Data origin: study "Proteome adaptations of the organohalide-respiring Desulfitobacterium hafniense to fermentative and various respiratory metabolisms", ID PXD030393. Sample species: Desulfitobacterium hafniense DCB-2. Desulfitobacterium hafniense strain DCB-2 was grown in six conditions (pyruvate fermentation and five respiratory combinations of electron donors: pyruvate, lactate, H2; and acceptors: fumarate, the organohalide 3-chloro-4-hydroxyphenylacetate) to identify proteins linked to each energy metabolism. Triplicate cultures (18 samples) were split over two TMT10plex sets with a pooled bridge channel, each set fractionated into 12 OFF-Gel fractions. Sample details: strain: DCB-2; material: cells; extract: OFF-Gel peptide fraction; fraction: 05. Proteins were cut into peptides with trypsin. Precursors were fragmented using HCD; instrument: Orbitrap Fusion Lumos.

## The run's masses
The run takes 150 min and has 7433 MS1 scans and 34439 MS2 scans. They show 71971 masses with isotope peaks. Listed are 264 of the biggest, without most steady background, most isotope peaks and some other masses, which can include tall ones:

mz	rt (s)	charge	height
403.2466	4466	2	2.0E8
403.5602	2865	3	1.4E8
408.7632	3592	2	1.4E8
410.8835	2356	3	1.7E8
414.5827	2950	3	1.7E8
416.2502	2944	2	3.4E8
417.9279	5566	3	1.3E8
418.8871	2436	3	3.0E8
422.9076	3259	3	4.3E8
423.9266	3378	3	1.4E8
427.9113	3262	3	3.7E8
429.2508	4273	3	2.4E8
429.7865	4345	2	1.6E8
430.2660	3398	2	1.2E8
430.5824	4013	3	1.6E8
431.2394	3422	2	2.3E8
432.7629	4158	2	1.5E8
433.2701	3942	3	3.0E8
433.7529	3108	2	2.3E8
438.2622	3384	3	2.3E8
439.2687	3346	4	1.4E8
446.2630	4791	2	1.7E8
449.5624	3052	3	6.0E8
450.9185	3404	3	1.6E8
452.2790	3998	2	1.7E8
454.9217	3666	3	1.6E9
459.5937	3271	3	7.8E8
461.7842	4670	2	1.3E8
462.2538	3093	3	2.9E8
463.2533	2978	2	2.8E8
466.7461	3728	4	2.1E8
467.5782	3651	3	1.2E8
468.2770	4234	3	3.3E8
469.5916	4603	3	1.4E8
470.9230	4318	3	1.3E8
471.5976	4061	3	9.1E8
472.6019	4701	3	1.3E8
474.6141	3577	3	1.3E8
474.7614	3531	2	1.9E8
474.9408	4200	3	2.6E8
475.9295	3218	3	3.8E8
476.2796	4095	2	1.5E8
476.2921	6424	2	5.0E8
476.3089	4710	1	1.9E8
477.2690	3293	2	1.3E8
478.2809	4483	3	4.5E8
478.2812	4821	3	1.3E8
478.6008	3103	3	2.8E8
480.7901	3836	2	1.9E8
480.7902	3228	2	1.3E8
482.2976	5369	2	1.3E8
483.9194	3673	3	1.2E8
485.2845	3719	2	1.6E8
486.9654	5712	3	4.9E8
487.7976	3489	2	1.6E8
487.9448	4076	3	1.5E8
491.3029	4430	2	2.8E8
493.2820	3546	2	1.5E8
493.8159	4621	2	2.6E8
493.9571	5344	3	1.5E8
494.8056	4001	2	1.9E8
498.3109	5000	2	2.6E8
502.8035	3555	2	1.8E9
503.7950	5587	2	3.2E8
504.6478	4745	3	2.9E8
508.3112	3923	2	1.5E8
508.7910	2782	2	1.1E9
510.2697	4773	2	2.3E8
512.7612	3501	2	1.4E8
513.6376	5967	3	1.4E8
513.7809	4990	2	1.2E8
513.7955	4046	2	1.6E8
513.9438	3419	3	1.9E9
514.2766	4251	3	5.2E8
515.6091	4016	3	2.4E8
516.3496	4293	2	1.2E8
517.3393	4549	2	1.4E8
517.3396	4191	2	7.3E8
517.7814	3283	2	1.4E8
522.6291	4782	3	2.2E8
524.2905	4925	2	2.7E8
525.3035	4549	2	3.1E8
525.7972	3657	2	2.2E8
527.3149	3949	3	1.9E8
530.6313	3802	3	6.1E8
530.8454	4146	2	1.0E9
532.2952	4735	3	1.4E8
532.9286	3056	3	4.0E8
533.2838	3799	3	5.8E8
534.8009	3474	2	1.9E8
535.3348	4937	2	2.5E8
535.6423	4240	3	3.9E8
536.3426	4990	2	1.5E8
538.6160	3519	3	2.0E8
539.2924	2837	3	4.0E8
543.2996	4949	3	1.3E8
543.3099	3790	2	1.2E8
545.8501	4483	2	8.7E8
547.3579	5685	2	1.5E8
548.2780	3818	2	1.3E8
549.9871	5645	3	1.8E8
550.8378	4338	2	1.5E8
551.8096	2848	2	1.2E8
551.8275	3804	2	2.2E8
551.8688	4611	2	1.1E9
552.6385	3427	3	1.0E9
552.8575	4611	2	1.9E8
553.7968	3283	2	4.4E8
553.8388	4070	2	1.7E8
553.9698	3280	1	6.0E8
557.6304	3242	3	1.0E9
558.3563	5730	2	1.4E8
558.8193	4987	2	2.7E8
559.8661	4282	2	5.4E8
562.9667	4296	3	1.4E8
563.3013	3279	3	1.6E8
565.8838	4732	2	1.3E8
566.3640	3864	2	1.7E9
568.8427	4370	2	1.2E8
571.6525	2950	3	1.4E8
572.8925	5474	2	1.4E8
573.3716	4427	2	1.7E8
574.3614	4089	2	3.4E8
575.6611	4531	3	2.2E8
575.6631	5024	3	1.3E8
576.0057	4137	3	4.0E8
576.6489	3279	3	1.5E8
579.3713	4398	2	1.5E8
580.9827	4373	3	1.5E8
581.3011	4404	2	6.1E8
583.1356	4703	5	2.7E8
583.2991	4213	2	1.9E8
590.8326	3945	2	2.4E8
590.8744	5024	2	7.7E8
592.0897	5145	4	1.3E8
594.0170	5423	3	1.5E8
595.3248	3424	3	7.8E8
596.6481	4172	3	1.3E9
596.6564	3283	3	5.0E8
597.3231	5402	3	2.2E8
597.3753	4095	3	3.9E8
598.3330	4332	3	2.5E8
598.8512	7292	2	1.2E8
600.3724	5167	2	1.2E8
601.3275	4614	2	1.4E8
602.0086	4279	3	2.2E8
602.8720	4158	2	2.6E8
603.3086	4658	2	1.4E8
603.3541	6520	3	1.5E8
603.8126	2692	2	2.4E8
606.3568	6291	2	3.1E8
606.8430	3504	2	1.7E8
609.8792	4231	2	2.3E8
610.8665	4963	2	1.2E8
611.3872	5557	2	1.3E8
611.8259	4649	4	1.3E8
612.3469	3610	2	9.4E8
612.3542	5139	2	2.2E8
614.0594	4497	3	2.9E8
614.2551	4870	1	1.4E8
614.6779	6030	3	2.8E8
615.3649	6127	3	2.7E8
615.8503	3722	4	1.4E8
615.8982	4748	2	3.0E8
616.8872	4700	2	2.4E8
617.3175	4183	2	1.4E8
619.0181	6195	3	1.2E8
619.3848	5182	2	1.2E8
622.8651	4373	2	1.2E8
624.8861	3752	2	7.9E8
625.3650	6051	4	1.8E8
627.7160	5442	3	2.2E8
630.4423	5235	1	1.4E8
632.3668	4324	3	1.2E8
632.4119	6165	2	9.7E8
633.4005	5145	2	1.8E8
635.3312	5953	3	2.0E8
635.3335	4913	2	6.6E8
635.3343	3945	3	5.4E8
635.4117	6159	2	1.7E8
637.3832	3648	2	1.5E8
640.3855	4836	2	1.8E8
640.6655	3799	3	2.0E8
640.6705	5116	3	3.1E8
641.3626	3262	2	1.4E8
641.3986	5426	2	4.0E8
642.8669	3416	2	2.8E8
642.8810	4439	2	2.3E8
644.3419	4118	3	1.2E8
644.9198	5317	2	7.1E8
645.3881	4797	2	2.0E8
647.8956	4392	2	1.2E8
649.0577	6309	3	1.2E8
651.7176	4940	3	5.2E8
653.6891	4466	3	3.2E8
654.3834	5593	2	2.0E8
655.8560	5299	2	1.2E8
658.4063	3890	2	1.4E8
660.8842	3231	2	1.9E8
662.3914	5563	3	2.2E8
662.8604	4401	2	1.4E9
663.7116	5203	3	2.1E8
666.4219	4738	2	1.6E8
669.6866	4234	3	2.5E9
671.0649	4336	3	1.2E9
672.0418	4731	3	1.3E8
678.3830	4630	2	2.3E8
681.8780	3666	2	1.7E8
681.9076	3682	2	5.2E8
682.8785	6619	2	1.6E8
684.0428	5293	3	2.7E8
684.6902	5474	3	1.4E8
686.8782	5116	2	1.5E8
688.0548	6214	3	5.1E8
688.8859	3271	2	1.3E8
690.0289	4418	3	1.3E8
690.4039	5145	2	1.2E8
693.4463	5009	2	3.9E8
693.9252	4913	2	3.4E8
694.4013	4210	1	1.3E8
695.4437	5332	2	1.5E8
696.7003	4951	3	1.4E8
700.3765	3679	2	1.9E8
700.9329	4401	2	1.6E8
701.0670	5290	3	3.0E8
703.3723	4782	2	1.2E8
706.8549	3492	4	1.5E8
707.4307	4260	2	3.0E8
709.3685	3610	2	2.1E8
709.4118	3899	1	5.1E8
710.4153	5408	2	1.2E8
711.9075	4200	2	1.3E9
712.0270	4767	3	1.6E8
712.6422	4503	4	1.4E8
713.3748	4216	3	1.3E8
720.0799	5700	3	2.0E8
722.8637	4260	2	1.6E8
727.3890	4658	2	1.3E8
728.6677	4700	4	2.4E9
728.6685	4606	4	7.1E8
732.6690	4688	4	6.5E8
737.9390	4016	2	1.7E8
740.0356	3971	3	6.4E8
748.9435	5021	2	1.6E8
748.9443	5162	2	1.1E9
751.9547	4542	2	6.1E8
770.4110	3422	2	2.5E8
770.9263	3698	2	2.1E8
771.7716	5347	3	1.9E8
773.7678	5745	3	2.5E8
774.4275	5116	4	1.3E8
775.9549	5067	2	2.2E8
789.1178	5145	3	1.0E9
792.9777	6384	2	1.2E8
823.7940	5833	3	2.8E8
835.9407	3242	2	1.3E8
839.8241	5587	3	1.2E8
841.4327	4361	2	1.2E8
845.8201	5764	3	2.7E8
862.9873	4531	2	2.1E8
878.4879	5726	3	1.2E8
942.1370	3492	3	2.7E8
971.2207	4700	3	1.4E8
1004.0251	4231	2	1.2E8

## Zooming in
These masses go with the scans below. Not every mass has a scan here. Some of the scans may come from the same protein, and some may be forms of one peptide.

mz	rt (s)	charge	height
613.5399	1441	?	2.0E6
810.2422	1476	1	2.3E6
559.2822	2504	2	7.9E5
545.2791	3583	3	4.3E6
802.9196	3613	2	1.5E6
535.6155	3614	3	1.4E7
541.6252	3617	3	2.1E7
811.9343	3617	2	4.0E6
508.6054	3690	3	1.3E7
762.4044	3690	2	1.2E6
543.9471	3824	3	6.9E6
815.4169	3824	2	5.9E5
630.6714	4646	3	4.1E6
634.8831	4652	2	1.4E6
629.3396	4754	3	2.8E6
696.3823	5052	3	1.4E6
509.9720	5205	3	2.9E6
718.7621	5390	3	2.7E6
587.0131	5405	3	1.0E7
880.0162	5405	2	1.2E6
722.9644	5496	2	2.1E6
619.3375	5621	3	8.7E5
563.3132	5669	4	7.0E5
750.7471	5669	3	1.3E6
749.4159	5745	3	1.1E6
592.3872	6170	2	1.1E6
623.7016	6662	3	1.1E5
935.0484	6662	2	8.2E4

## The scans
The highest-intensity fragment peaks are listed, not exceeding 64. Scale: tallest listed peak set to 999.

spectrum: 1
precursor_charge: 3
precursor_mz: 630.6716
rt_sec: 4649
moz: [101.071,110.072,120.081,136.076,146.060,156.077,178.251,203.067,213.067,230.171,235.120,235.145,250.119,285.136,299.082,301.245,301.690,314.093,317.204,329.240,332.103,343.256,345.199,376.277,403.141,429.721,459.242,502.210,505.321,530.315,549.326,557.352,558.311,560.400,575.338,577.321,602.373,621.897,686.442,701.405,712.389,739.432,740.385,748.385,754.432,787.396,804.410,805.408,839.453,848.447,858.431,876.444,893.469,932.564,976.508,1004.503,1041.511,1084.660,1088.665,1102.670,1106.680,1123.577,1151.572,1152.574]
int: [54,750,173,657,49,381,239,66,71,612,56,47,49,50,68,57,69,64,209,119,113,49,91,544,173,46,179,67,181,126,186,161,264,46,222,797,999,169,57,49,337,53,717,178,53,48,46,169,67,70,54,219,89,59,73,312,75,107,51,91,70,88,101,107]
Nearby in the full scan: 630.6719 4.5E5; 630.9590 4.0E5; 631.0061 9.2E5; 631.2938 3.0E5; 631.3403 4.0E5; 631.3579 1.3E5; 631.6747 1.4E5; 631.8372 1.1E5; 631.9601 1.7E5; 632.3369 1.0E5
Likeliest peptide: [TMT6plex]-DNVW[Trp->Kynurenin]GAQFHPEK[TMT6plex] - fairly high
Assignments: Q immonium 101.071, H immonium 110.072, F immonium 120.081, whole tag 230.171, HP internal 235.120, FH internal 285.136, y3 2+ 301.690, a1 317.204, b1 345.199, y1 376.277, b2 459.242, y2 505.321, a3 530.315, b3 558.311, y3 602.373, y4 739.432, b4 748.385, b5-H2O 787.396, b5 805.408, a6 848.447, b6-H2O 858.431, b6 876.444, a7 976.508, b7 1004.503, a8 1123.577, b8 1151.572, b8 13C 1152.574

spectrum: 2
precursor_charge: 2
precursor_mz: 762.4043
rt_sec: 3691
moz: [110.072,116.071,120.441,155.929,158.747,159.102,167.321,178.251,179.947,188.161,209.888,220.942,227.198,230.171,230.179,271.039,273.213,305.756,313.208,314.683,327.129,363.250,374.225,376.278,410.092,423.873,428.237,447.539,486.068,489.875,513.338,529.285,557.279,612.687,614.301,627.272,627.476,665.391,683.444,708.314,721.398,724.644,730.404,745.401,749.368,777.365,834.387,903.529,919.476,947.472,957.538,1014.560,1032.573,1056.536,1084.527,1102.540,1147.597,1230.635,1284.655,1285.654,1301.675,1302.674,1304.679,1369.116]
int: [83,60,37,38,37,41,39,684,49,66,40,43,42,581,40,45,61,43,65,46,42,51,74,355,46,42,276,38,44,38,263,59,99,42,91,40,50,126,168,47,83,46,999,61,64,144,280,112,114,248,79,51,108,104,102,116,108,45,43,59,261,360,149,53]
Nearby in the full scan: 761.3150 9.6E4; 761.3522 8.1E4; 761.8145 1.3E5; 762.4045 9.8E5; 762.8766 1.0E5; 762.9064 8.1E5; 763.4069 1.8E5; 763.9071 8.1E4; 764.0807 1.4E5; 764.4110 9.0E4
Likeliest peptide: [TMT6plex]-M[Oxidation]DEGYGLHK[TMT6plex] - high
Assignments: H immonium 110.072, whole tag 230.171, y1 376.278, b2-CH4SO 428.237, y2 513.338, b3-CH4SO 557.279, b4-CH4SO 614.301, y4 683.444, prec-CH4SO 2+ 730.404, b5-CH4SO 777.365, b6-CH4SO 834.387, y6 903.529, b7-CH4SO 947.472, y7-H2O 1014.560, y7 1032.573, b8-CH4SO 1084.527, y8 1147.597

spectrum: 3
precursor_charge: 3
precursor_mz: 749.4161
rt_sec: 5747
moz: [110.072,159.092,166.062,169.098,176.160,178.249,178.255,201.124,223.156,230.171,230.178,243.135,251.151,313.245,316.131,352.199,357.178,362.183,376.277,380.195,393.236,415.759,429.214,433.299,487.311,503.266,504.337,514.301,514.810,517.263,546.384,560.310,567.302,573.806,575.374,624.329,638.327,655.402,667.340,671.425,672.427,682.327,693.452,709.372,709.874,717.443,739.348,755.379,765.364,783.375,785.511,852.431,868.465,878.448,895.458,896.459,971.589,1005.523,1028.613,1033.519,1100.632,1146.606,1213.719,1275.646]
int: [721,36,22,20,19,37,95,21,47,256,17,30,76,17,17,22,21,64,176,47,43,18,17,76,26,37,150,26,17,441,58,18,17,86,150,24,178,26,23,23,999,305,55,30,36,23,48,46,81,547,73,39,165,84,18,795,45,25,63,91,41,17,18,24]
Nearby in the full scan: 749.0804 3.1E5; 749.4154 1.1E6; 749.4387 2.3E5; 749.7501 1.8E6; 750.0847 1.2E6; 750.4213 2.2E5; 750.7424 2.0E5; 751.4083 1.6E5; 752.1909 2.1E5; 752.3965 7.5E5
Likeliest peptide: [TMT6plex]-YSSDTIHIEWIPAQK[TMT6plex] - high
Assignments: H immonium 110.072, W immonium 159.092, PA internal 169.098, IH-CO internal 223.156, whole tag 230.171, IE internal 243.135, IH internal 251.151, EW internal 316.131, TIH internal 352.199, HIE-H2O internal 362.183, y1 376.277, HIE internal 380.195, b1 393.236, IEW internal 429.214, y2-NH3 487.311, y2 504.337, b7 2+ 517.263, b3 567.302, b8 2+ 573.806, y3 575.374, b9 2+ 638.327, y4-NH3 655.402, y4 672.427, b4 682.327, a5 755.379, b5-H2O 765.364, b5 783.375, y5 785.511, a6 868.465, b6-H2O 878.448, b6 896.459, y6 971.589, a7 1005.523, b7 1033.519, y7 1100.632, b8 1146.606, y8 1213.719, b9 1275.646

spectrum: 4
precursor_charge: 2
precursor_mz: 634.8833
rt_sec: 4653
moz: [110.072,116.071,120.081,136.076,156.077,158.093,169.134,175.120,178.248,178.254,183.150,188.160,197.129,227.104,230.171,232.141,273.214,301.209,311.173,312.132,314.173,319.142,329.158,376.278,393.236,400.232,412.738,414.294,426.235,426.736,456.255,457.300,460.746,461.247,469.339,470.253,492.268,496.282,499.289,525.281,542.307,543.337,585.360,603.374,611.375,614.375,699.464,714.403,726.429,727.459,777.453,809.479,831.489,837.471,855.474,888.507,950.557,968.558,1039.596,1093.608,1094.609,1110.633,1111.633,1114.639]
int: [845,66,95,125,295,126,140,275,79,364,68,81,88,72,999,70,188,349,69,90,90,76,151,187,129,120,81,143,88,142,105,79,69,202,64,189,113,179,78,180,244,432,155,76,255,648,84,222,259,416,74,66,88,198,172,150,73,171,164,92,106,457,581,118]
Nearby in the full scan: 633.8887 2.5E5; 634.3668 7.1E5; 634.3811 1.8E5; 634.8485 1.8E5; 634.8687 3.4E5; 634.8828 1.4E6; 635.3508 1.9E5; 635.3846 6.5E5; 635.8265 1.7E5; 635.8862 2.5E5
Likeliest peptide: [TMT6plex]-AIEALPVNGR - high
Assignments: y1-NH3 158.093, y1 175.120, whole tag 230.171, y2 232.141, a1 273.214, b1 301.209, PVN internal 311.173, IEA internal 314.173, y3-NH3 329.158, b2 414.294, y5-NH3 525.281, y5 542.307, b3 543.337, b4 614.375, a5 699.464, y7 726.429, b5 727.459, y8 855.474, y9 968.558

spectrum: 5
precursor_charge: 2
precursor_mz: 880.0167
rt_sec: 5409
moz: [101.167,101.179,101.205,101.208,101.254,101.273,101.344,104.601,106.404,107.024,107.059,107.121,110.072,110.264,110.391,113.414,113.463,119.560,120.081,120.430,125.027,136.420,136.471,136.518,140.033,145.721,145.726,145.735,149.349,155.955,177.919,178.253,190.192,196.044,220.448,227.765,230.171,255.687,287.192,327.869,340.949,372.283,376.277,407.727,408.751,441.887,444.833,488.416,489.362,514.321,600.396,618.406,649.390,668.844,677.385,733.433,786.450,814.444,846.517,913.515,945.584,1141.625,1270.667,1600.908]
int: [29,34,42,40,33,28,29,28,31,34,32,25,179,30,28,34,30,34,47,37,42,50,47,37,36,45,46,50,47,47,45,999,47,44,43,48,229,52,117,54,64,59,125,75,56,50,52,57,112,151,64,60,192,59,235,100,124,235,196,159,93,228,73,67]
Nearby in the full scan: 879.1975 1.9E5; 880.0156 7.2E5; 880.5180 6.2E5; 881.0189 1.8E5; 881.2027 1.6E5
Likeliest peptide: [TMT6plex]-GIGGYHVLDELK[TMT6plex] - high
Assignments: H immonium 110.072, whole tag 230.171, b1 287.192, a2 372.283, y1 376.277, b6 2+ 407.727, y2 489.362, b4 514.321, y3-H2O 600.396, y3 618.406, a5 649.390, b5 677.385, y4 733.433, a6 786.450, b6 814.444, y5 846.517, b7 913.515, y6 945.584, b9 1141.625, b10 1270.667

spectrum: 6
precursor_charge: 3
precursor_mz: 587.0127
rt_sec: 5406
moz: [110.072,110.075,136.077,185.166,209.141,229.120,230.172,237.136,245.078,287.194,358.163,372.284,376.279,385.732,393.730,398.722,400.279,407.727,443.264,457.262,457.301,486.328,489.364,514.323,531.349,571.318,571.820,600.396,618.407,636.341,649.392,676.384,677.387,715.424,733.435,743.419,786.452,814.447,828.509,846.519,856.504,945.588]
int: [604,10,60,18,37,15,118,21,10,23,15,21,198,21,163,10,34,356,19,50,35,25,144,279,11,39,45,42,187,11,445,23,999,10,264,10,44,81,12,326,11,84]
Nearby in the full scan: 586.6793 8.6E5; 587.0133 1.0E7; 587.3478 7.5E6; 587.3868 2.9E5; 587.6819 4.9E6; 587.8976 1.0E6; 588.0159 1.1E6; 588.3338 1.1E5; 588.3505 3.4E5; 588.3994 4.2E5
The same neutral mass as scan 5, at another charge and at about the same time. Recurring here: scan 5's b6, b6 2+, y1, y2, y3, y4, y5 and y6.
Likeliest peptide: [TMT6plex]-GIGGYHVLDELK[TMT6plex] - high
Assignments: H immonium 110.072, Y immonium 136.077, HV-CO internal 209.141, LD internal 229.120, whole tag 230.172, HV internal 237.136, DE internal 245.078, b1 287.194, LDE internal 358.163, a2 372.284, y1 376.279, b6-H2O 2+ 398.722, b2 400.279, b6 2+ 407.727, b7 2+ 457.262, b3 457.301, a4 486.328, y2 489.364, b4 514.323, b9 2+ 571.318, b9 2+ 13C 571.820, y3-H2O 600.396, y3 618.407, a5 649.392, b5 677.387, y4-H2O 715.424, y4 733.435, a6 786.452, b6 814.447, y5-H2O 828.509, y5 846.519, y6 945.588

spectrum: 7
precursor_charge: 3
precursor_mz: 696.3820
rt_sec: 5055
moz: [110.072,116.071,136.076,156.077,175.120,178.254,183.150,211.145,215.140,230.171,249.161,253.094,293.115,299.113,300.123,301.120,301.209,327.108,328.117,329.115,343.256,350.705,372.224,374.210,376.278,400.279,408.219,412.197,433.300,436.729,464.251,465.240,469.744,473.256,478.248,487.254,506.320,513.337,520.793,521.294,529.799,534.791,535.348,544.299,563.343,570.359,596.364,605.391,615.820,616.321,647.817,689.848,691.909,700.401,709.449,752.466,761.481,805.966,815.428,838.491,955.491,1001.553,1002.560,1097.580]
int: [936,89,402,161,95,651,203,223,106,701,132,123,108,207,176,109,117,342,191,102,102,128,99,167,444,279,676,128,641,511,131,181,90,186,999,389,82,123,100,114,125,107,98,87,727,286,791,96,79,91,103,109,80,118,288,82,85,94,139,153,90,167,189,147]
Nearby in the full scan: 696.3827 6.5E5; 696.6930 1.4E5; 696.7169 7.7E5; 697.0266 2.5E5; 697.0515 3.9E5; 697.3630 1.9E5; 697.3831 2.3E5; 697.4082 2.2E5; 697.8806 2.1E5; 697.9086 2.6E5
Likeliest peptide: [TMT6plex]-AVYHDGTIYEIYGK[TMT6plex] - high
Assignments: H immonium 110.072, Y immonium 136.076, TI internal 215.140, whole tag 230.171, HD internal 253.094, YE internal 293.115, b1 301.209, b4 2+ 350.705, y1 376.278, b2 400.279, b5 2+ 408.219, y2 433.300, b6 2+ 436.729, b7-H2O 2+ 478.248, b7 2+ 487.254, b8-H2O 2+ 534.791, a3 535.348, b3 563.343, y3 596.364, b9-H2O 2+ 616.321, b10 2+ 689.848, b4 700.401, y4 709.449, b5 815.428, y5 838.491, b7-H2O 955.491, y6 1001.553, y6 13C 1002.560

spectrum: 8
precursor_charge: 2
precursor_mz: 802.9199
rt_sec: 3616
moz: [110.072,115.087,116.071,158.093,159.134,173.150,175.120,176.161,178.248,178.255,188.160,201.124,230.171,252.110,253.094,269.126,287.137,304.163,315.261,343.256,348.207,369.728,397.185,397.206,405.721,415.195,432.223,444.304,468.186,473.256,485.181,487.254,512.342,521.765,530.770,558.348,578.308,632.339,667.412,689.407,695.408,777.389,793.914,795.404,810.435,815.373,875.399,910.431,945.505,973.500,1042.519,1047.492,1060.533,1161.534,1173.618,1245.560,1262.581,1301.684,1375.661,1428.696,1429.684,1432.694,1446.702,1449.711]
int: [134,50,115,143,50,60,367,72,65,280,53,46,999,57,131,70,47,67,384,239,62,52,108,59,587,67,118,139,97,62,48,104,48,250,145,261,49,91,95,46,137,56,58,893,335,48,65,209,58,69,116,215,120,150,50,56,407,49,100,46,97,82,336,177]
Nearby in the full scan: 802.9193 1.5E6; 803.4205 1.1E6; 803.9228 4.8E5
Likeliest peptide: [TMT6plex]-ITNHDYSIQER - high
Assignments: H immonium 110.072, y1-NH3 158.093, y1 175.120, SI internal 201.124, whole tag 230.171, NH internal 252.110, HD internal 253.094, y2-NH3 287.137, y2 304.163, a1 315.261, b1 343.256, b5-NH3 2+ 397.206, b5 2+ 405.721, y3-NH3 415.195, y3 432.223, b2 444.304, TNHD internal 468.186, b6 2+ 487.254, b7-H2O 2+ 521.765, b7 2+ 530.770, b3 558.348, b8-H2O 2+ 578.308, y5 632.339, a4 667.412, b4 695.408, y6-H2O 777.389, prec-H2O 2+ 793.914, y6 795.404, b5 810.435, y7 910.431, a6 945.505, b6 973.500, b7-H2O 1042.519, y8 1047.492, b7 1060.533, y9 1161.534, b8 1173.618, y10-NH3 1245.560, y10 1262.581, b9 1301.684

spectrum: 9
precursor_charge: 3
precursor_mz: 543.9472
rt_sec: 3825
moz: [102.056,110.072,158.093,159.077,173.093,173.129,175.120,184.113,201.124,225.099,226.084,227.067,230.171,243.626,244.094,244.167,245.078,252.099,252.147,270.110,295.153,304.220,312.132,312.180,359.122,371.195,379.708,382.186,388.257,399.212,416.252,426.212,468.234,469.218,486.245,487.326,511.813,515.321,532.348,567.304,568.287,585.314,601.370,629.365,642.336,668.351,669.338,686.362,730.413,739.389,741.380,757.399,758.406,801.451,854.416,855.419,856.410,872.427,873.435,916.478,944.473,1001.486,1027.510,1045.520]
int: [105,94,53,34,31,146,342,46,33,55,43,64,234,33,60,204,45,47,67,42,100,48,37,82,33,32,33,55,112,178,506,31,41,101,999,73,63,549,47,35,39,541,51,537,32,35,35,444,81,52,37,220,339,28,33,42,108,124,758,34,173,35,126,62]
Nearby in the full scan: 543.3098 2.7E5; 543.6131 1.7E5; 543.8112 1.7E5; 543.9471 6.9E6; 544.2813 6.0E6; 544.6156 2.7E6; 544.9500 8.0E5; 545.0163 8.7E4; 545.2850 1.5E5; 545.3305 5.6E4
Likeliest peptide: [TMT6plex]-WVNEDATVSSHR - high
Assignments: E immonium 102.056, H immonium 110.072, y1-NH3 158.093, AT internal 173.093, TV-CO internal 173.129, y1 175.120, TV internal 201.124, SH internal 225.099, NE-H2O internal 226.084, ED-H2O internal 227.067, whole tag 230.171, y4 2+ 243.626, NE internal 244.094, ED internal 245.078, y2-NH3 295.153, SSH internal 312.132, y2 312.180, NED internal 359.122, y3-NH3 382.186, a1 388.257, y3 399.212, b1 416.252, y4-H2O 468.234, y4-NH3 469.218, y4 486.245, a2 487.326, b2 515.321, y5-H2O 567.304, y5-NH3 568.287, y5 585.314, a3 601.370, b3 629.365, y6-H2O 668.351, y6-NH3 669.338, y6 686.362, a4 730.413, y7-H2O 739.389, b4-NH3 741.380, y7 757.399, b4 758.406, y8-H2O 854.416, b5-H2O 855.419, b5-NH3 856.410, y8 872.427, b5 873.435, a6 916.478, b6 944.473, b7-H2O 1027.510, b7 1045.520

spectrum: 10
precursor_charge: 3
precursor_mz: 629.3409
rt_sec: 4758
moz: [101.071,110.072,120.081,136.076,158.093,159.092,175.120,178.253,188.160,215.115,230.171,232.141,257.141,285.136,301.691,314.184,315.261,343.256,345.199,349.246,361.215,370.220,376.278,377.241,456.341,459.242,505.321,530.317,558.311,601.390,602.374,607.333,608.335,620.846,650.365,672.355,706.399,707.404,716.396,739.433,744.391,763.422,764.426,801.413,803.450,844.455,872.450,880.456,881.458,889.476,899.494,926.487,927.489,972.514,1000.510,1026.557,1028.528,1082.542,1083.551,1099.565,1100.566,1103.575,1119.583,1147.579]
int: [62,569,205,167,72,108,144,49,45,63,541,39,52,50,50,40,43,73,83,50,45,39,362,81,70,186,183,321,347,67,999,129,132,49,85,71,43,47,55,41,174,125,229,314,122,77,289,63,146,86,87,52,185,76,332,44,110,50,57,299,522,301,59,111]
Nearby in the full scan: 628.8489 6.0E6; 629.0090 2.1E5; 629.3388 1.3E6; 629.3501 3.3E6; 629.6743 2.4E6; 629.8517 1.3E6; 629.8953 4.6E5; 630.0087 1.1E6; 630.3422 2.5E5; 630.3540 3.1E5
Relative to scan 1, this peptide measures about 3.99 Da lighter. Shared peaks include scan 1's b1, b2, b3, y1, y2, y3, y3 2+ and y4. Moved by the same mass: that scan's b4 to 744.391, b5 to 801.413, b6 to 872.450, b7 to 1000.510, b8 to 1147.579.
Likeliest peptide: [TMT6plex]-DNVWGAQFHPEK[TMT6plex] - high
Assignments: Q immonium 101.071, H immonium 110.072, F immonium 120.081, W immonium 159.092, whole tag 230.171, FH-CO internal 257.141, FH internal 285.136, y3 2+ 301.691, b1 345.199, y4-H2O 2+ 361.215, y4 2+ 370.220, y1 376.278, b2 459.242, y2 505.321, a3 530.317, b3 558.311, y3 602.374, a4 716.396, y4 739.433, b4 744.391, b5 801.413, a6 844.455, b6 872.450, a7 972.514, b7 1000.510, a8 1119.583, b8 1147.579
Likely interfering peptide: [TMT6plex]-FTEVGYVGR (2+), giving y1 175.120, y2 232.141, b3 607.333, y6 650.365, b4 706.399, b5 763.422, y8 880.456, b6 926.487

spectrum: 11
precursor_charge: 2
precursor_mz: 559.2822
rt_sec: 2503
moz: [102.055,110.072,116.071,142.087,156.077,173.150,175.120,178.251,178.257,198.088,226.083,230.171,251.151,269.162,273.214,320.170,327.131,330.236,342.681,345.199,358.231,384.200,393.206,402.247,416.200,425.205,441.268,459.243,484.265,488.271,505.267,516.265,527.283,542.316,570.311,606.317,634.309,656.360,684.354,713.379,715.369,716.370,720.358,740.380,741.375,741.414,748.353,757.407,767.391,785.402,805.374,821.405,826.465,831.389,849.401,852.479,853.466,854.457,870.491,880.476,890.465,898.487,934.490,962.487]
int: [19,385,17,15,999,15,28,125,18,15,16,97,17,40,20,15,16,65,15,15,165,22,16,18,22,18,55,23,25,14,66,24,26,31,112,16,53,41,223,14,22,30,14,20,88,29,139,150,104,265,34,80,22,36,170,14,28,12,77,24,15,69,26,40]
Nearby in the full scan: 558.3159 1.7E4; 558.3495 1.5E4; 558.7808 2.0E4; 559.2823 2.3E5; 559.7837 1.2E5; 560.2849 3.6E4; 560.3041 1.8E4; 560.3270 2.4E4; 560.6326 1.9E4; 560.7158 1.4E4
Likeliest peptide: [TMT6plex]-QM[Oxidation]ENTIH - high
Assignments: E immonium 102.055, H immonium 110.072, y1 156.077, whole tag 230.171, y2-H2O 251.151, y2 269.162, a1 330.236, b1 358.231, b2-CH4SO 441.268, b2 505.267, prec-CH4SO 2+ 527.283, b3-CH4SO 570.311, a3 606.317, b3 634.309, b4-CH4SO 684.354, a4 720.358, b4 748.353, b5-CH4SO 785.402, a5 821.405, b5-H2O 831.389, b5 849.401, b6-CH4SO 898.487, a6 934.490, b6 962.487

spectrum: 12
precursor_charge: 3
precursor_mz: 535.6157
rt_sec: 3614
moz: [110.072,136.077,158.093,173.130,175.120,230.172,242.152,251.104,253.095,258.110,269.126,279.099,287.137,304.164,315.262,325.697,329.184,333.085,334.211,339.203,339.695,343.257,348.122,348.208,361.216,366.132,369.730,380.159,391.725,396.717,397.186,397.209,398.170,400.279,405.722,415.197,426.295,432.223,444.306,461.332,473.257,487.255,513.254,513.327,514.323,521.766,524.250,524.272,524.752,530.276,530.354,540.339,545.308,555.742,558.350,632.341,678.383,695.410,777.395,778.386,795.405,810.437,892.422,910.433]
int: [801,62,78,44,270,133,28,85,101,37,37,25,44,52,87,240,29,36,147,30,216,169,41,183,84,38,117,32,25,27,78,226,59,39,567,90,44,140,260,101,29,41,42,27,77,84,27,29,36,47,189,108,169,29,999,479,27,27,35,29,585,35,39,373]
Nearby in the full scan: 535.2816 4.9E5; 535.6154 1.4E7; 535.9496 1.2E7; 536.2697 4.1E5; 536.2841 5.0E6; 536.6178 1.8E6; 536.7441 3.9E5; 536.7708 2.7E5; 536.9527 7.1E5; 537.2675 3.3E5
Same neutral mass as scan 8, in a different charge state and at about the same time. Shared peaks include that scan's b5 2+, b6 2+, y1, y2, y3, y5, y6 and y7.
Likeliest peptide: [TMT6plex]-ITNHDYSIQER - high
Assignments: H immonium 110.072, Y immonium 136.077, y1-NH3 158.093, y1 175.120, whole tag 230.172, IQ internal 242.152, YS internal 251.104, HD internal 253.095, QE internal 258.110, DY internal 279.099, y2-NH3 287.137, y2 304.164, a1 315.262, SIQ internal 329.184, b4-H2O 2+ 339.203, b4-NH3 2+ 339.695, b1 343.257, DYS-H2O internal 348.122, b4 2+ 348.208, DYS internal 366.132, b5-H2O 2+ 396.717, b5-NH3 2+ 397.209, b5 2+ 405.722, y3-NH3 415.197, b2-H2O 426.295, y3 432.223, b2 444.306, b6 2+ 487.255, b7-H2O 2+ 521.766, y8 2+ 524.250, a3 530.354, b3-H2O 540.339, y4 545.308, b3 558.350, y5 632.341, b4-NH3 678.383, b4 695.410, y6-H2O 777.395, y6-NH3 778.386, y6 795.405, b5 810.437, y7-H2O 892.422, y7 910.433

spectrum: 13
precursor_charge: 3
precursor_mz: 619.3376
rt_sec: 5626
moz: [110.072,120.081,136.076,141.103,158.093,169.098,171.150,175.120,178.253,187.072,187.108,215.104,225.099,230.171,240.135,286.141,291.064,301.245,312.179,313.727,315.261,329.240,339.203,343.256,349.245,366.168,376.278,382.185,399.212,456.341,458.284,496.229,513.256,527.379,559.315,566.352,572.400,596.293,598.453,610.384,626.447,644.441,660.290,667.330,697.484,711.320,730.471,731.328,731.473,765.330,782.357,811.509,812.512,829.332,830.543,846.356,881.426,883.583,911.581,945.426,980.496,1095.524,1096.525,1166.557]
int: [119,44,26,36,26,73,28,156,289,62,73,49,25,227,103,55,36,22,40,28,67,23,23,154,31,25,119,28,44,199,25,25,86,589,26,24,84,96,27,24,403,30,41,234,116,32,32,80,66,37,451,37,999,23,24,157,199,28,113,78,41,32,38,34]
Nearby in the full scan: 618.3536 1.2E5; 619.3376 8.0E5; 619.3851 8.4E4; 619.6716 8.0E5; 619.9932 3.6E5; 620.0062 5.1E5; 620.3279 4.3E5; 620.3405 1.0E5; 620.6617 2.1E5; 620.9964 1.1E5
Likeliest peptide: [TMT6plex]-ILAVADVVDAM[Oxidation]NSHR - low or [TMT6plex]-IIAVADVVDAM[Oxidation]NSHR - low
I/L variants: identical fragment masses.
Assignments for the leading candidate: H immonium 110.072, y1-NH3 158.093, y1 175.120, AD internal 187.072, DV-CO internal 187.108, DV internal 215.104, SH internal 225.099, whole tag 230.171, VAD internal 286.141, y2 312.179, a1 315.261, b1 343.256, y6 2+ 366.168, y3-NH3 382.185, y3 399.212, b2 456.341, y4-NH3 496.229, y4 513.256, b3 527.379, y5-CH4SO 596.293, a4 598.453, b4 626.447, y5 660.290, y6-CH4SO 667.330, b5 697.484, y6 731.328, y7-CH4SO 782.357, b6 812.512, y7-NH3 829.332, y7 846.356, y8-CH4SO 881.426, a7 883.583, b7 911.581, y8 945.426, y9-CH4SO 980.496, y10-CH4SO 1095.524, y10-CH4SO 13C 1096.525, y11-CH4SO 1166.557

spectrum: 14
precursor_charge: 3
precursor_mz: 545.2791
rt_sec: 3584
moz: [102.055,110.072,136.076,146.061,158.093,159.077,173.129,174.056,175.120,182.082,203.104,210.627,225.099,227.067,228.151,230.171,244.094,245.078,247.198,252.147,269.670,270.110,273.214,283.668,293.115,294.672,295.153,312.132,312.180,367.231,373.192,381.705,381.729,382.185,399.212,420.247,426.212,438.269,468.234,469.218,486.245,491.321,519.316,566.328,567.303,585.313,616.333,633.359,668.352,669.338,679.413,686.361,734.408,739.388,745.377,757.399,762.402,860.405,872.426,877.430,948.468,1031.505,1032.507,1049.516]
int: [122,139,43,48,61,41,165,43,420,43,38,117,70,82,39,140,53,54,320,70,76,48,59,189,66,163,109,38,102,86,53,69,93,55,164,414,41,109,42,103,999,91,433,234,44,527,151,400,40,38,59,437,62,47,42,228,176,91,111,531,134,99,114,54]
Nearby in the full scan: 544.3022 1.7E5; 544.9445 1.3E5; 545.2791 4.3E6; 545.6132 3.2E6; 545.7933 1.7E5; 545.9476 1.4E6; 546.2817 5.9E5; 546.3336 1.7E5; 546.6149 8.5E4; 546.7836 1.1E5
Compared with scan 9, this peptide measures about 4.00 Da heavier. Recurring here: scan 9's y1, y2, y3, y4, y5, y6, y7 and y8. Shifted by that mass: scan 9's b1 to 420.247, b2 to 519.316, b3 to 633.359, b4 to 762.402, b5 to 877.430.
Likeliest peptide: [TMT6plex]-W[Trp->Kynurenin]VNEDATVSSHR - fairly high
Assignments: E immonium 102.055, H immonium 110.072, y1-NH3 158.093, y1 175.120, SH internal 225.099, ED-H2O internal 227.067, whole tag 230.171, NE internal 244.094, ED internal 245.078, y2-NH3 295.153, SSH internal 312.132, y2 312.180, y3-NH3 382.185, y3 399.212, b1 420.247, y4-H2O 468.234, y4-NH3 469.218, y4 486.245, a2 491.321, b2 519.316, y5-H2O 567.303, y5 585.313, b3-NH3 616.333, b3 633.359, y6-H2O 668.352, y6-NH3 669.338, y6 686.361, a4 734.408, y7-H2O 739.388, b4-NH3 745.377, y7 757.399, b4 762.402, b5-NH3 860.405, y8 872.426, b5 877.430, b6 948.468, b7-H2O 1031.505, b7-H2O 13C 1032.507, b7 1049.516

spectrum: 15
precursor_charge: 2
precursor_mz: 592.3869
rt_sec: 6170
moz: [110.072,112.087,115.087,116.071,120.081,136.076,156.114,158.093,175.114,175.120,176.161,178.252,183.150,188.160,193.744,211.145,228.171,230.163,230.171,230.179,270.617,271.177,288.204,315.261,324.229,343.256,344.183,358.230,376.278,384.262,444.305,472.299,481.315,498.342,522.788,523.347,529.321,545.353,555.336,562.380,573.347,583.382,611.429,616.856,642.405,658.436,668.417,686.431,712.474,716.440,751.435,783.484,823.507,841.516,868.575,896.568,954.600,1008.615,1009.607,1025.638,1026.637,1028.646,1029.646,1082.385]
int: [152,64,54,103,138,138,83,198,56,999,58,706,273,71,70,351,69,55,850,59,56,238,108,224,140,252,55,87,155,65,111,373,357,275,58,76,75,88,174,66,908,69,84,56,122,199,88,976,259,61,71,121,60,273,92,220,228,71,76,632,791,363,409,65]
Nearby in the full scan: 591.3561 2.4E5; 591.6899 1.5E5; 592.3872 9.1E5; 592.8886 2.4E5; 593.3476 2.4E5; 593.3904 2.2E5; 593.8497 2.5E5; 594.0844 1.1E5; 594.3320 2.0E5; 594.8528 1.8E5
Likeliest peptide: [TMT6plex]-LETIPLLR - high
Assignments: R-NH3 immonium 112.087, y1-NH3 158.093, y1 175.120, IP-CO internal 183.150, IP internal 211.145, whole tag 230.171, y2-NH3 271.177, y2 288.204, a1 315.261, IPL internal 324.229, b1 343.256, ETI internal 344.183, y3-NH3 384.262, a2 444.305, b2 472.299, y4-NH3 481.315, y4 498.342, a3 545.353, b3-H2O 555.336, b3 573.347, prec-H2O 2+ 583.382, y5 611.429, a4 658.436, b4-H2O 668.417, b4 686.431, y6 712.474, b5 783.484, y7-H2O 823.507, y7 841.516, a6 868.575, b6 896.568

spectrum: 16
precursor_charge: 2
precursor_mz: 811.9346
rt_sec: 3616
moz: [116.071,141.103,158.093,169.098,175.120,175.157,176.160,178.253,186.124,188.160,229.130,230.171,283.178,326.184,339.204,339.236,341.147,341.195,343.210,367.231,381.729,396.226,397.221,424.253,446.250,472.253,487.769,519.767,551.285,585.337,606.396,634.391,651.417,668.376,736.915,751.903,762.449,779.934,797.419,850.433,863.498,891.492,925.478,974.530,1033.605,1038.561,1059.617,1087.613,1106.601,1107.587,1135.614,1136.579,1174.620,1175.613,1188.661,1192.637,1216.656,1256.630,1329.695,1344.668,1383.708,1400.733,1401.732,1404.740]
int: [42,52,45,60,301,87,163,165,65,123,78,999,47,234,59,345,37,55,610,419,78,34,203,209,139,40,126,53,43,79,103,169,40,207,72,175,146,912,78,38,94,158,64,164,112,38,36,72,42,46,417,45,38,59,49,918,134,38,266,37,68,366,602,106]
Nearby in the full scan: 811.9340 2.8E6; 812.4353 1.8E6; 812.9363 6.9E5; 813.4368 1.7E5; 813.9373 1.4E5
Likeliest peptide: [TMT6plex]-HGPLQEM[Oxidation]IEPAR - high
Assignments: y1-NH3 158.093, y1 175.120, y2-NH3 229.130, whole tag 230.171, y3-NH3 326.184, PLQ internal 339.204, a1 339.236, y3 343.210, b1 367.231, GPLQ internal 396.226, b2 424.253, b6 2+ 446.250, y4 472.253, b7 2+ 519.767, y5 585.337, a4 606.396, b4 634.391, y6-CH4SO 668.376, b5 762.449, prec-CH4SO 2+ 779.934, y7-CH4SO 797.419, a6 863.498, b6 891.492, y8-CH4SO 925.478, b7-CH4SO 974.530, y9-CH4SO 1038.561, b8-CH4SO 1087.613, y10-CH4SO 1135.614, y11-CH4SO 1192.637, b9-CH4SO 1216.656, y11 1256.630

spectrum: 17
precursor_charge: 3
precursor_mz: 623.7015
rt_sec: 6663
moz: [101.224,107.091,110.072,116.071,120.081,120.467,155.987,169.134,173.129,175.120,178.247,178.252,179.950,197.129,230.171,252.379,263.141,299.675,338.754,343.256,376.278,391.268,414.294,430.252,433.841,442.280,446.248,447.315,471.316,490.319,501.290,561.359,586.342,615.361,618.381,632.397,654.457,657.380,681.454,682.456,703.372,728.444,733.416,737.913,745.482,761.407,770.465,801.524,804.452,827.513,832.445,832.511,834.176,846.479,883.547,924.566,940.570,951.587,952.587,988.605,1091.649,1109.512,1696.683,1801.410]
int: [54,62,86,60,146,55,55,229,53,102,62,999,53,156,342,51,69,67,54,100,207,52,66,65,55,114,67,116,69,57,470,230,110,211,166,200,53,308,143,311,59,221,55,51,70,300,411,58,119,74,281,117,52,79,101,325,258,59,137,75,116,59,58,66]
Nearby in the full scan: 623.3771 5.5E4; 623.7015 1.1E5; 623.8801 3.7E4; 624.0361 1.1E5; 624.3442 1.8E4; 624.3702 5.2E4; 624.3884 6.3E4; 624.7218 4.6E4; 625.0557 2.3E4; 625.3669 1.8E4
Likeliest peptide: [TMT6plex]-EAAPYAIPVLGVNLGR - high
Assignments: y1 175.120, whole tag 230.171, b2 430.252, b3 501.290, y6 615.361, y7 728.444, a5 733.416, b5 761.407, a6 804.452, y8 827.513, b6 832.445, y9 924.566

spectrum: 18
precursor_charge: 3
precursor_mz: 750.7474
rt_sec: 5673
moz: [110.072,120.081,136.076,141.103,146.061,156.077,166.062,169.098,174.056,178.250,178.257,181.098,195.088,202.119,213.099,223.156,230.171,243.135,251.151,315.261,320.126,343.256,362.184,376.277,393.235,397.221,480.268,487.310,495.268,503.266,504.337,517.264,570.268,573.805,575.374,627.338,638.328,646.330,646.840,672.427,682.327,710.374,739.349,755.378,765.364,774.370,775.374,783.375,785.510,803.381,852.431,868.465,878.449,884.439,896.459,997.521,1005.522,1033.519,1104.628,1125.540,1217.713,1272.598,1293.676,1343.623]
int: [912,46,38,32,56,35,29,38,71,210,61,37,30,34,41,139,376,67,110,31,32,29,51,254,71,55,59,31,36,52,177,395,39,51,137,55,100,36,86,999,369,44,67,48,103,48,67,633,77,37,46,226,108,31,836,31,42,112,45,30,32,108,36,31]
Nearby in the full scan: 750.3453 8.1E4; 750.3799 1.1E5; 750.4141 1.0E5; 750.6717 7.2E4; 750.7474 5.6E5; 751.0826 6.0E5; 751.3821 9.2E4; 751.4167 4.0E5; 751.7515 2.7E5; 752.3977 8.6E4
Relative to scan 3, this peptide measures about 3.99 Da heavier. Shared peaks include scan 3's b7 2+, b8 2+, b9 2+, y1, y2, y3, y4 and y5. Moved by the same mass: that scan's y7 to 1104.628, y8 to 1217.713.
Likeliest peptide: [TMT6plex]-YSSDTIHIEW[Trp->Kynurenin]IPAQK[TMT6plex] - fairly high
Assignments: H immonium 110.072, Y immonium 136.076, PA-CO internal 141.103, PA internal 169.098, IH-CO internal 223.156, whole tag 230.171, IE internal 243.135, IH internal 251.151, EW[Trp->Kynurenin] internal 320.126, y1 376.277, b1 393.235, b2 480.268, y2-NH3 487.310, y2 504.337, b7 2+ 517.264, HIEW[Trp->Kynurenin] internal 570.268, b8 2+ 573.805, y3 575.374, b9 2+ 638.328, y4 672.427, b4 682.327, a5 755.378, b5-H2O 765.364, b5 783.375, y5 785.510, a6 868.465, b6-H2O 878.449, b6 896.459, a7 1005.522, b7 1033.519, y7 1104.628, y8 1217.713

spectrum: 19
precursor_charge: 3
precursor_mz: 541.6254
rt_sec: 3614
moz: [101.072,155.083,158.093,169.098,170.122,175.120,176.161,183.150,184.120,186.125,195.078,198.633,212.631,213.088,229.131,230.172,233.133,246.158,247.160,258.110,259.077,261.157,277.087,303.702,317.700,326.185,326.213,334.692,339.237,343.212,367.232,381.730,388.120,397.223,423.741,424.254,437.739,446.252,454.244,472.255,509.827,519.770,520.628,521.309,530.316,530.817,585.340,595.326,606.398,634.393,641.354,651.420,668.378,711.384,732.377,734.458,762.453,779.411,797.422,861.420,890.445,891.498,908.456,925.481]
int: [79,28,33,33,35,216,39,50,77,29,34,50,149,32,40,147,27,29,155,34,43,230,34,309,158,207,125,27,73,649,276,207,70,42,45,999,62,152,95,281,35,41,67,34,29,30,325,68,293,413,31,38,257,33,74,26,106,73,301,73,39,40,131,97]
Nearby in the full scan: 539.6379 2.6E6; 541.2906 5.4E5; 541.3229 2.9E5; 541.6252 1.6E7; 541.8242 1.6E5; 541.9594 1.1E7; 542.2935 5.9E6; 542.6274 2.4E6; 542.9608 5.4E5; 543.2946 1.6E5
The same neutral mass as scan 16, at another charge and at about the same time. The peaks in common include that scan's b5, b6, b6 2+, b7 2+, y1, y3, y4 and y5.
Likeliest peptide: [TMT6plex]-HGPLQEM[Oxidation]IEPAR - high
Assignments: Q immonium 101.072, GP internal 155.083, y1-NH3 158.093, PA internal 169.098, y1 175.120, b1 2+ 184.120, b2 2+ 212.631, y2-NH3 229.131, whole tag 230.172, y2 246.158, QE internal 258.110, EM[Oxidation]-H2O internal 259.077, b3 2+ 261.157, EM[Oxidation] internal 277.087, b4 2+ 317.700, y3-NH3 326.185, a1 339.237, y3 343.212, b1 367.232, b5 2+ 381.730, b2 424.254, b6-NH3 2+ 437.739, b6 2+ 446.252, y4-H2O 454.244, y4 472.255, b7 2+ 519.770, b3 521.309, y5 585.340, a4 606.398, b4 634.393, y6-CH4SO 668.378, y6 732.377, a5 734.458, b5 762.453, y7-CH4SO 797.422, y7 861.420, b6 891.498, y8-CH4SO 925.481

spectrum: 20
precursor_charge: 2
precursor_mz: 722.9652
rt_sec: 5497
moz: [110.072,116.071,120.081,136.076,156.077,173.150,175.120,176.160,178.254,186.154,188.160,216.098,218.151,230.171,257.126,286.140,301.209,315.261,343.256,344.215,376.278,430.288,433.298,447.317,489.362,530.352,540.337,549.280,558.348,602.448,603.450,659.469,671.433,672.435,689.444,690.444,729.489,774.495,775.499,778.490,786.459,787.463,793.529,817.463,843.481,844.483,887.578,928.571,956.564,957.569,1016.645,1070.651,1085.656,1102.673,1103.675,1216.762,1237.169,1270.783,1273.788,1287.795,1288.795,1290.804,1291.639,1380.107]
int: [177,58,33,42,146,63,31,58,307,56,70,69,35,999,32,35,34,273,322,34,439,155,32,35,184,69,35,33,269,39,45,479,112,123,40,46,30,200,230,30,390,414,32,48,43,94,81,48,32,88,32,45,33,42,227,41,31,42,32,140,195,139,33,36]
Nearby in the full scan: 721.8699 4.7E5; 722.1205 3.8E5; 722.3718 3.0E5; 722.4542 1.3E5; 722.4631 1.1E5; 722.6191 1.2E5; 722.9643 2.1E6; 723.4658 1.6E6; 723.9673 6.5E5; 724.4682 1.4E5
Likeliest peptide: none found

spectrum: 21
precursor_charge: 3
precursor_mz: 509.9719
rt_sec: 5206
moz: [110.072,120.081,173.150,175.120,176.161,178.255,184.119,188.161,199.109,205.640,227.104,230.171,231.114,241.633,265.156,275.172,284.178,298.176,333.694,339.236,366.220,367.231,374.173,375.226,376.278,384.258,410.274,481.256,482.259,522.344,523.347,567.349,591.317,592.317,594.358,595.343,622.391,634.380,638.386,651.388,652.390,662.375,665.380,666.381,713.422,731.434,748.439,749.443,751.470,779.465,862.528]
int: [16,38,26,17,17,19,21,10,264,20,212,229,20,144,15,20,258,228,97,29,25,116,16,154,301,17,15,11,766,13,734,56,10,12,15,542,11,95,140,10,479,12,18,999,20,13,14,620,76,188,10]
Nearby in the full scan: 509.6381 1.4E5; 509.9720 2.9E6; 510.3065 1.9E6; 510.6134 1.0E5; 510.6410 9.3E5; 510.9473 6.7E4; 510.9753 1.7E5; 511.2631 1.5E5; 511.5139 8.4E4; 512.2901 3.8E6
Likeliest peptide: [TMT6plex]-HDLALPEFK[TMT6plex] - high
Assignments: H immonium 110.072, F immonium 120.081, b1 2+ 184.119, PE-CO internal 199.109, PE internal 227.104, whole tag 230.171, b2 2+ 241.633, b3 2+ 298.176, b4 2+ 333.694, a1 339.236, y4-H2O 2+ 366.220, b1 367.231, PEF internal 374.173, y4 2+ 375.226, y1 376.278, b2 482.259, y2 523.347, a3 567.349, b3 595.343, y3-H2O 634.380, a4 638.386, y3 652.390, b4 666.381, y4-H2O 731.434, y4 749.443, a5 751.470, b5 779.465, y5 862.528

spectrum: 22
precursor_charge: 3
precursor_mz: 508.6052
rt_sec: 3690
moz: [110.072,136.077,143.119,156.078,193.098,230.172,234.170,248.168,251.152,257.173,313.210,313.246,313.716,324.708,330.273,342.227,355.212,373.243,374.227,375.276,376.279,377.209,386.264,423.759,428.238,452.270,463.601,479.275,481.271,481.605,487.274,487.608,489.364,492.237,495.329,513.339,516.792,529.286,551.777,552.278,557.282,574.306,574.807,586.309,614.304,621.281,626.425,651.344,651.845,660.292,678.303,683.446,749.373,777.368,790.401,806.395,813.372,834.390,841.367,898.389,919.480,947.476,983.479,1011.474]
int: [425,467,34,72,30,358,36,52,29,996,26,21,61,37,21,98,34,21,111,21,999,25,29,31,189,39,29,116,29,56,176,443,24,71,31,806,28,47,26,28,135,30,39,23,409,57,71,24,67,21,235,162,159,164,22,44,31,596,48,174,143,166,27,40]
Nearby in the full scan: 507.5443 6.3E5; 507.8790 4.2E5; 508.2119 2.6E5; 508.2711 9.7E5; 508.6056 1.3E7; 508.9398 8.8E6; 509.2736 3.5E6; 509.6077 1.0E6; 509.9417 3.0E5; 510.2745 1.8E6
Same neutral mass as scan 2, in a different charge state and at about the same time. Shared peaks include that scan's y1, y2 and y4.
Likeliest peptide: [TMT6plex]-M[Oxidation]DEGYGLHK[TMT6plex] - high
Assignments: H immonium 110.072, Y immonium 136.077, whole tag 230.172, LH internal 251.152, y2 2+ 257.173, y3 2+ 313.716, y4 2+ 342.227, y1 376.279, b1 377.209, y5 2+ 423.759, b2-CH4SO 428.238, y6 2+ 452.270, prec-CH4SO 3+ 487.274, b2 492.237, y2-H2O 495.329, y2 513.339, y7 2+ 516.792, b3-CH4SO 557.282, y8 2+ 574.306, y8 2+ 13C 574.807, b4-CH4SO 614.304, b3 621.281, y3 626.425, b4-H2O 660.292, b4 678.303, y4 683.446, b5-CH4SO 777.368, a5 813.372, b6-CH4SO 834.390, b5 841.367, b6 898.389, b7-CH4SO 947.476, a7 983.479, b7 1011.474

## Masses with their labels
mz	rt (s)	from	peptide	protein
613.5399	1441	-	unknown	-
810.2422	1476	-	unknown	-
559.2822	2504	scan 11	[TMT6plex]-QM[Oxidation]ENTIH	Single-stranded-DNA-specific exonuclease RecJ (B8FQU1)
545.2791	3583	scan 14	[TMT6plex]-W[Trp->Kynurenin]VNEDATVSSHR	hisH
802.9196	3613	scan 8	[TMT6plex]-ITNHDYSIQER	nadK
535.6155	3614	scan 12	[TMT6plex]-ITNHDYSIQER	nadK
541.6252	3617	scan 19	[TMT6plex]-HGPLQEM[Oxidation]IEPAR	Uncharacterized protein (B8FP39)
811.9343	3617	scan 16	[TMT6plex]-HGPLQEM[Oxidation]IEPAR	Uncharacterized protein (B8FP39)
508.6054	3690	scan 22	[TMT6plex]-M[Oxidation]DEGYGLHK[TMT6plex]	Single-stranded-DNA-specific exonuclease RecJ (B8FQU1)
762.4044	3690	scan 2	[TMT6plex]-M[Oxidation]DEGYGLHK[TMT6plex]	Single-stranded-DNA-specific exonuclease RecJ (B8FQU1)
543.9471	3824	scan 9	[TMT6plex]-WVNEDATVSSHR	hisH
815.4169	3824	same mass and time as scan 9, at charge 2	[TMT6plex]-WVNEDATVSSHR	hisH
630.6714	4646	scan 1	[TMT6plex]-DNVW[Trp->Kynurenin]GAQFHPEK[TMT6plex]	hisH
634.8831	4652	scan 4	[TMT6plex]-AIEALPVNGR	Uncharacterized protein (B8FP39)
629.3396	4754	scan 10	[TMT6plex]-DNVWGAQFHPEK[TMT6plex]	hisH
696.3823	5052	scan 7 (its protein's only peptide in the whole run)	[TMT6plex]-AVYHDGTIYEIYGK[TMT6plex]	Urocanate reductase (B8FPP0) (rests on one peptide)
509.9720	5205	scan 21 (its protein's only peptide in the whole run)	[TMT6plex]-HDLALPEFK[TMT6plex]	Transcriptional regulator, PucR family (B8FQF7) (rests on one peptide)
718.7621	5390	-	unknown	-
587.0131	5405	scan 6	[TMT6plex]-GIGGYHVLDELK[TMT6plex]	Single-stranded-DNA-specific exonuclease RecJ (B8FQU1)
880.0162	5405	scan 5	[TMT6plex]-GIGGYHVLDELK[TMT6plex]	Single-stranded-DNA-specific exonuclease RecJ (B8FQU1)
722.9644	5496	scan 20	unknown	-
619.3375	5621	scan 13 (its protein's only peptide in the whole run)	[TMT6plex]-ILAVADVVDAM[Oxidation]NSHR (I or L uncertain)	Putative PAS/PAC sensor protein (B8FPD5) (rests on one peptide)
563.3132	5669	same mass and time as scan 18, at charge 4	[TMT6plex]-YSSDTIHIEW[Trp->Kynurenin]IPAQK[TMT6plex]	Single-stranded-DNA-specific exonuclease RecJ (B8FQU1)
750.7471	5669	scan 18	[TMT6plex]-YSSDTIHIEW[Trp->Kynurenin]IPAQK[TMT6plex]	Single-stranded-DNA-specific exonuclease RecJ (B8FQU1)
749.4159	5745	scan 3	[TMT6plex]-YSSDTIHIEWIPAQK[TMT6plex]	Single-stranded-DNA-specific exonuclease RecJ (B8FQU1)
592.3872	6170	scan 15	[TMT6plex]-LETIPLLR	Single-stranded-DNA-specific exonuclease RecJ (B8FQU1)
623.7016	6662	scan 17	[TMT6plex]-EAAPYAIPVLGVNLGR	nadK
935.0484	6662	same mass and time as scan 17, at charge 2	[TMT6plex]-EAAPYAIPVLGVNLGR	nadK

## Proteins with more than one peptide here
- Scans 1, 9, 10 and 14: 2 peptides of Imidazole glycerol phosphate synthase subunit HisH (hisH, B8FP22). These scans cover residues 173-184 and 199-210 of its 211 residues.
- Scans 2, 3, 5, 6, 11, 15, 18 and 22: 5 peptides of Single-stranded-DNA-specific exonuclease RecJ (Dhaf_3611, B8FQU1). These scans cover residues 120-128, 257-263, 398-409, 431-438 and 745-759 of its 801 residues.
- Scans 4, 16 and 19: 2 peptides of Uncharacterized protein (Dhaf_1512, B8FP39). These scans cover residues 176-185 and 208-219 of its 222 residues.
- Scans 8, 12 and 17: 2 peptides of NAD kinase (nadK, B8FQ43). These scans cover residues 63-78 and 97-107 of its 268 residues.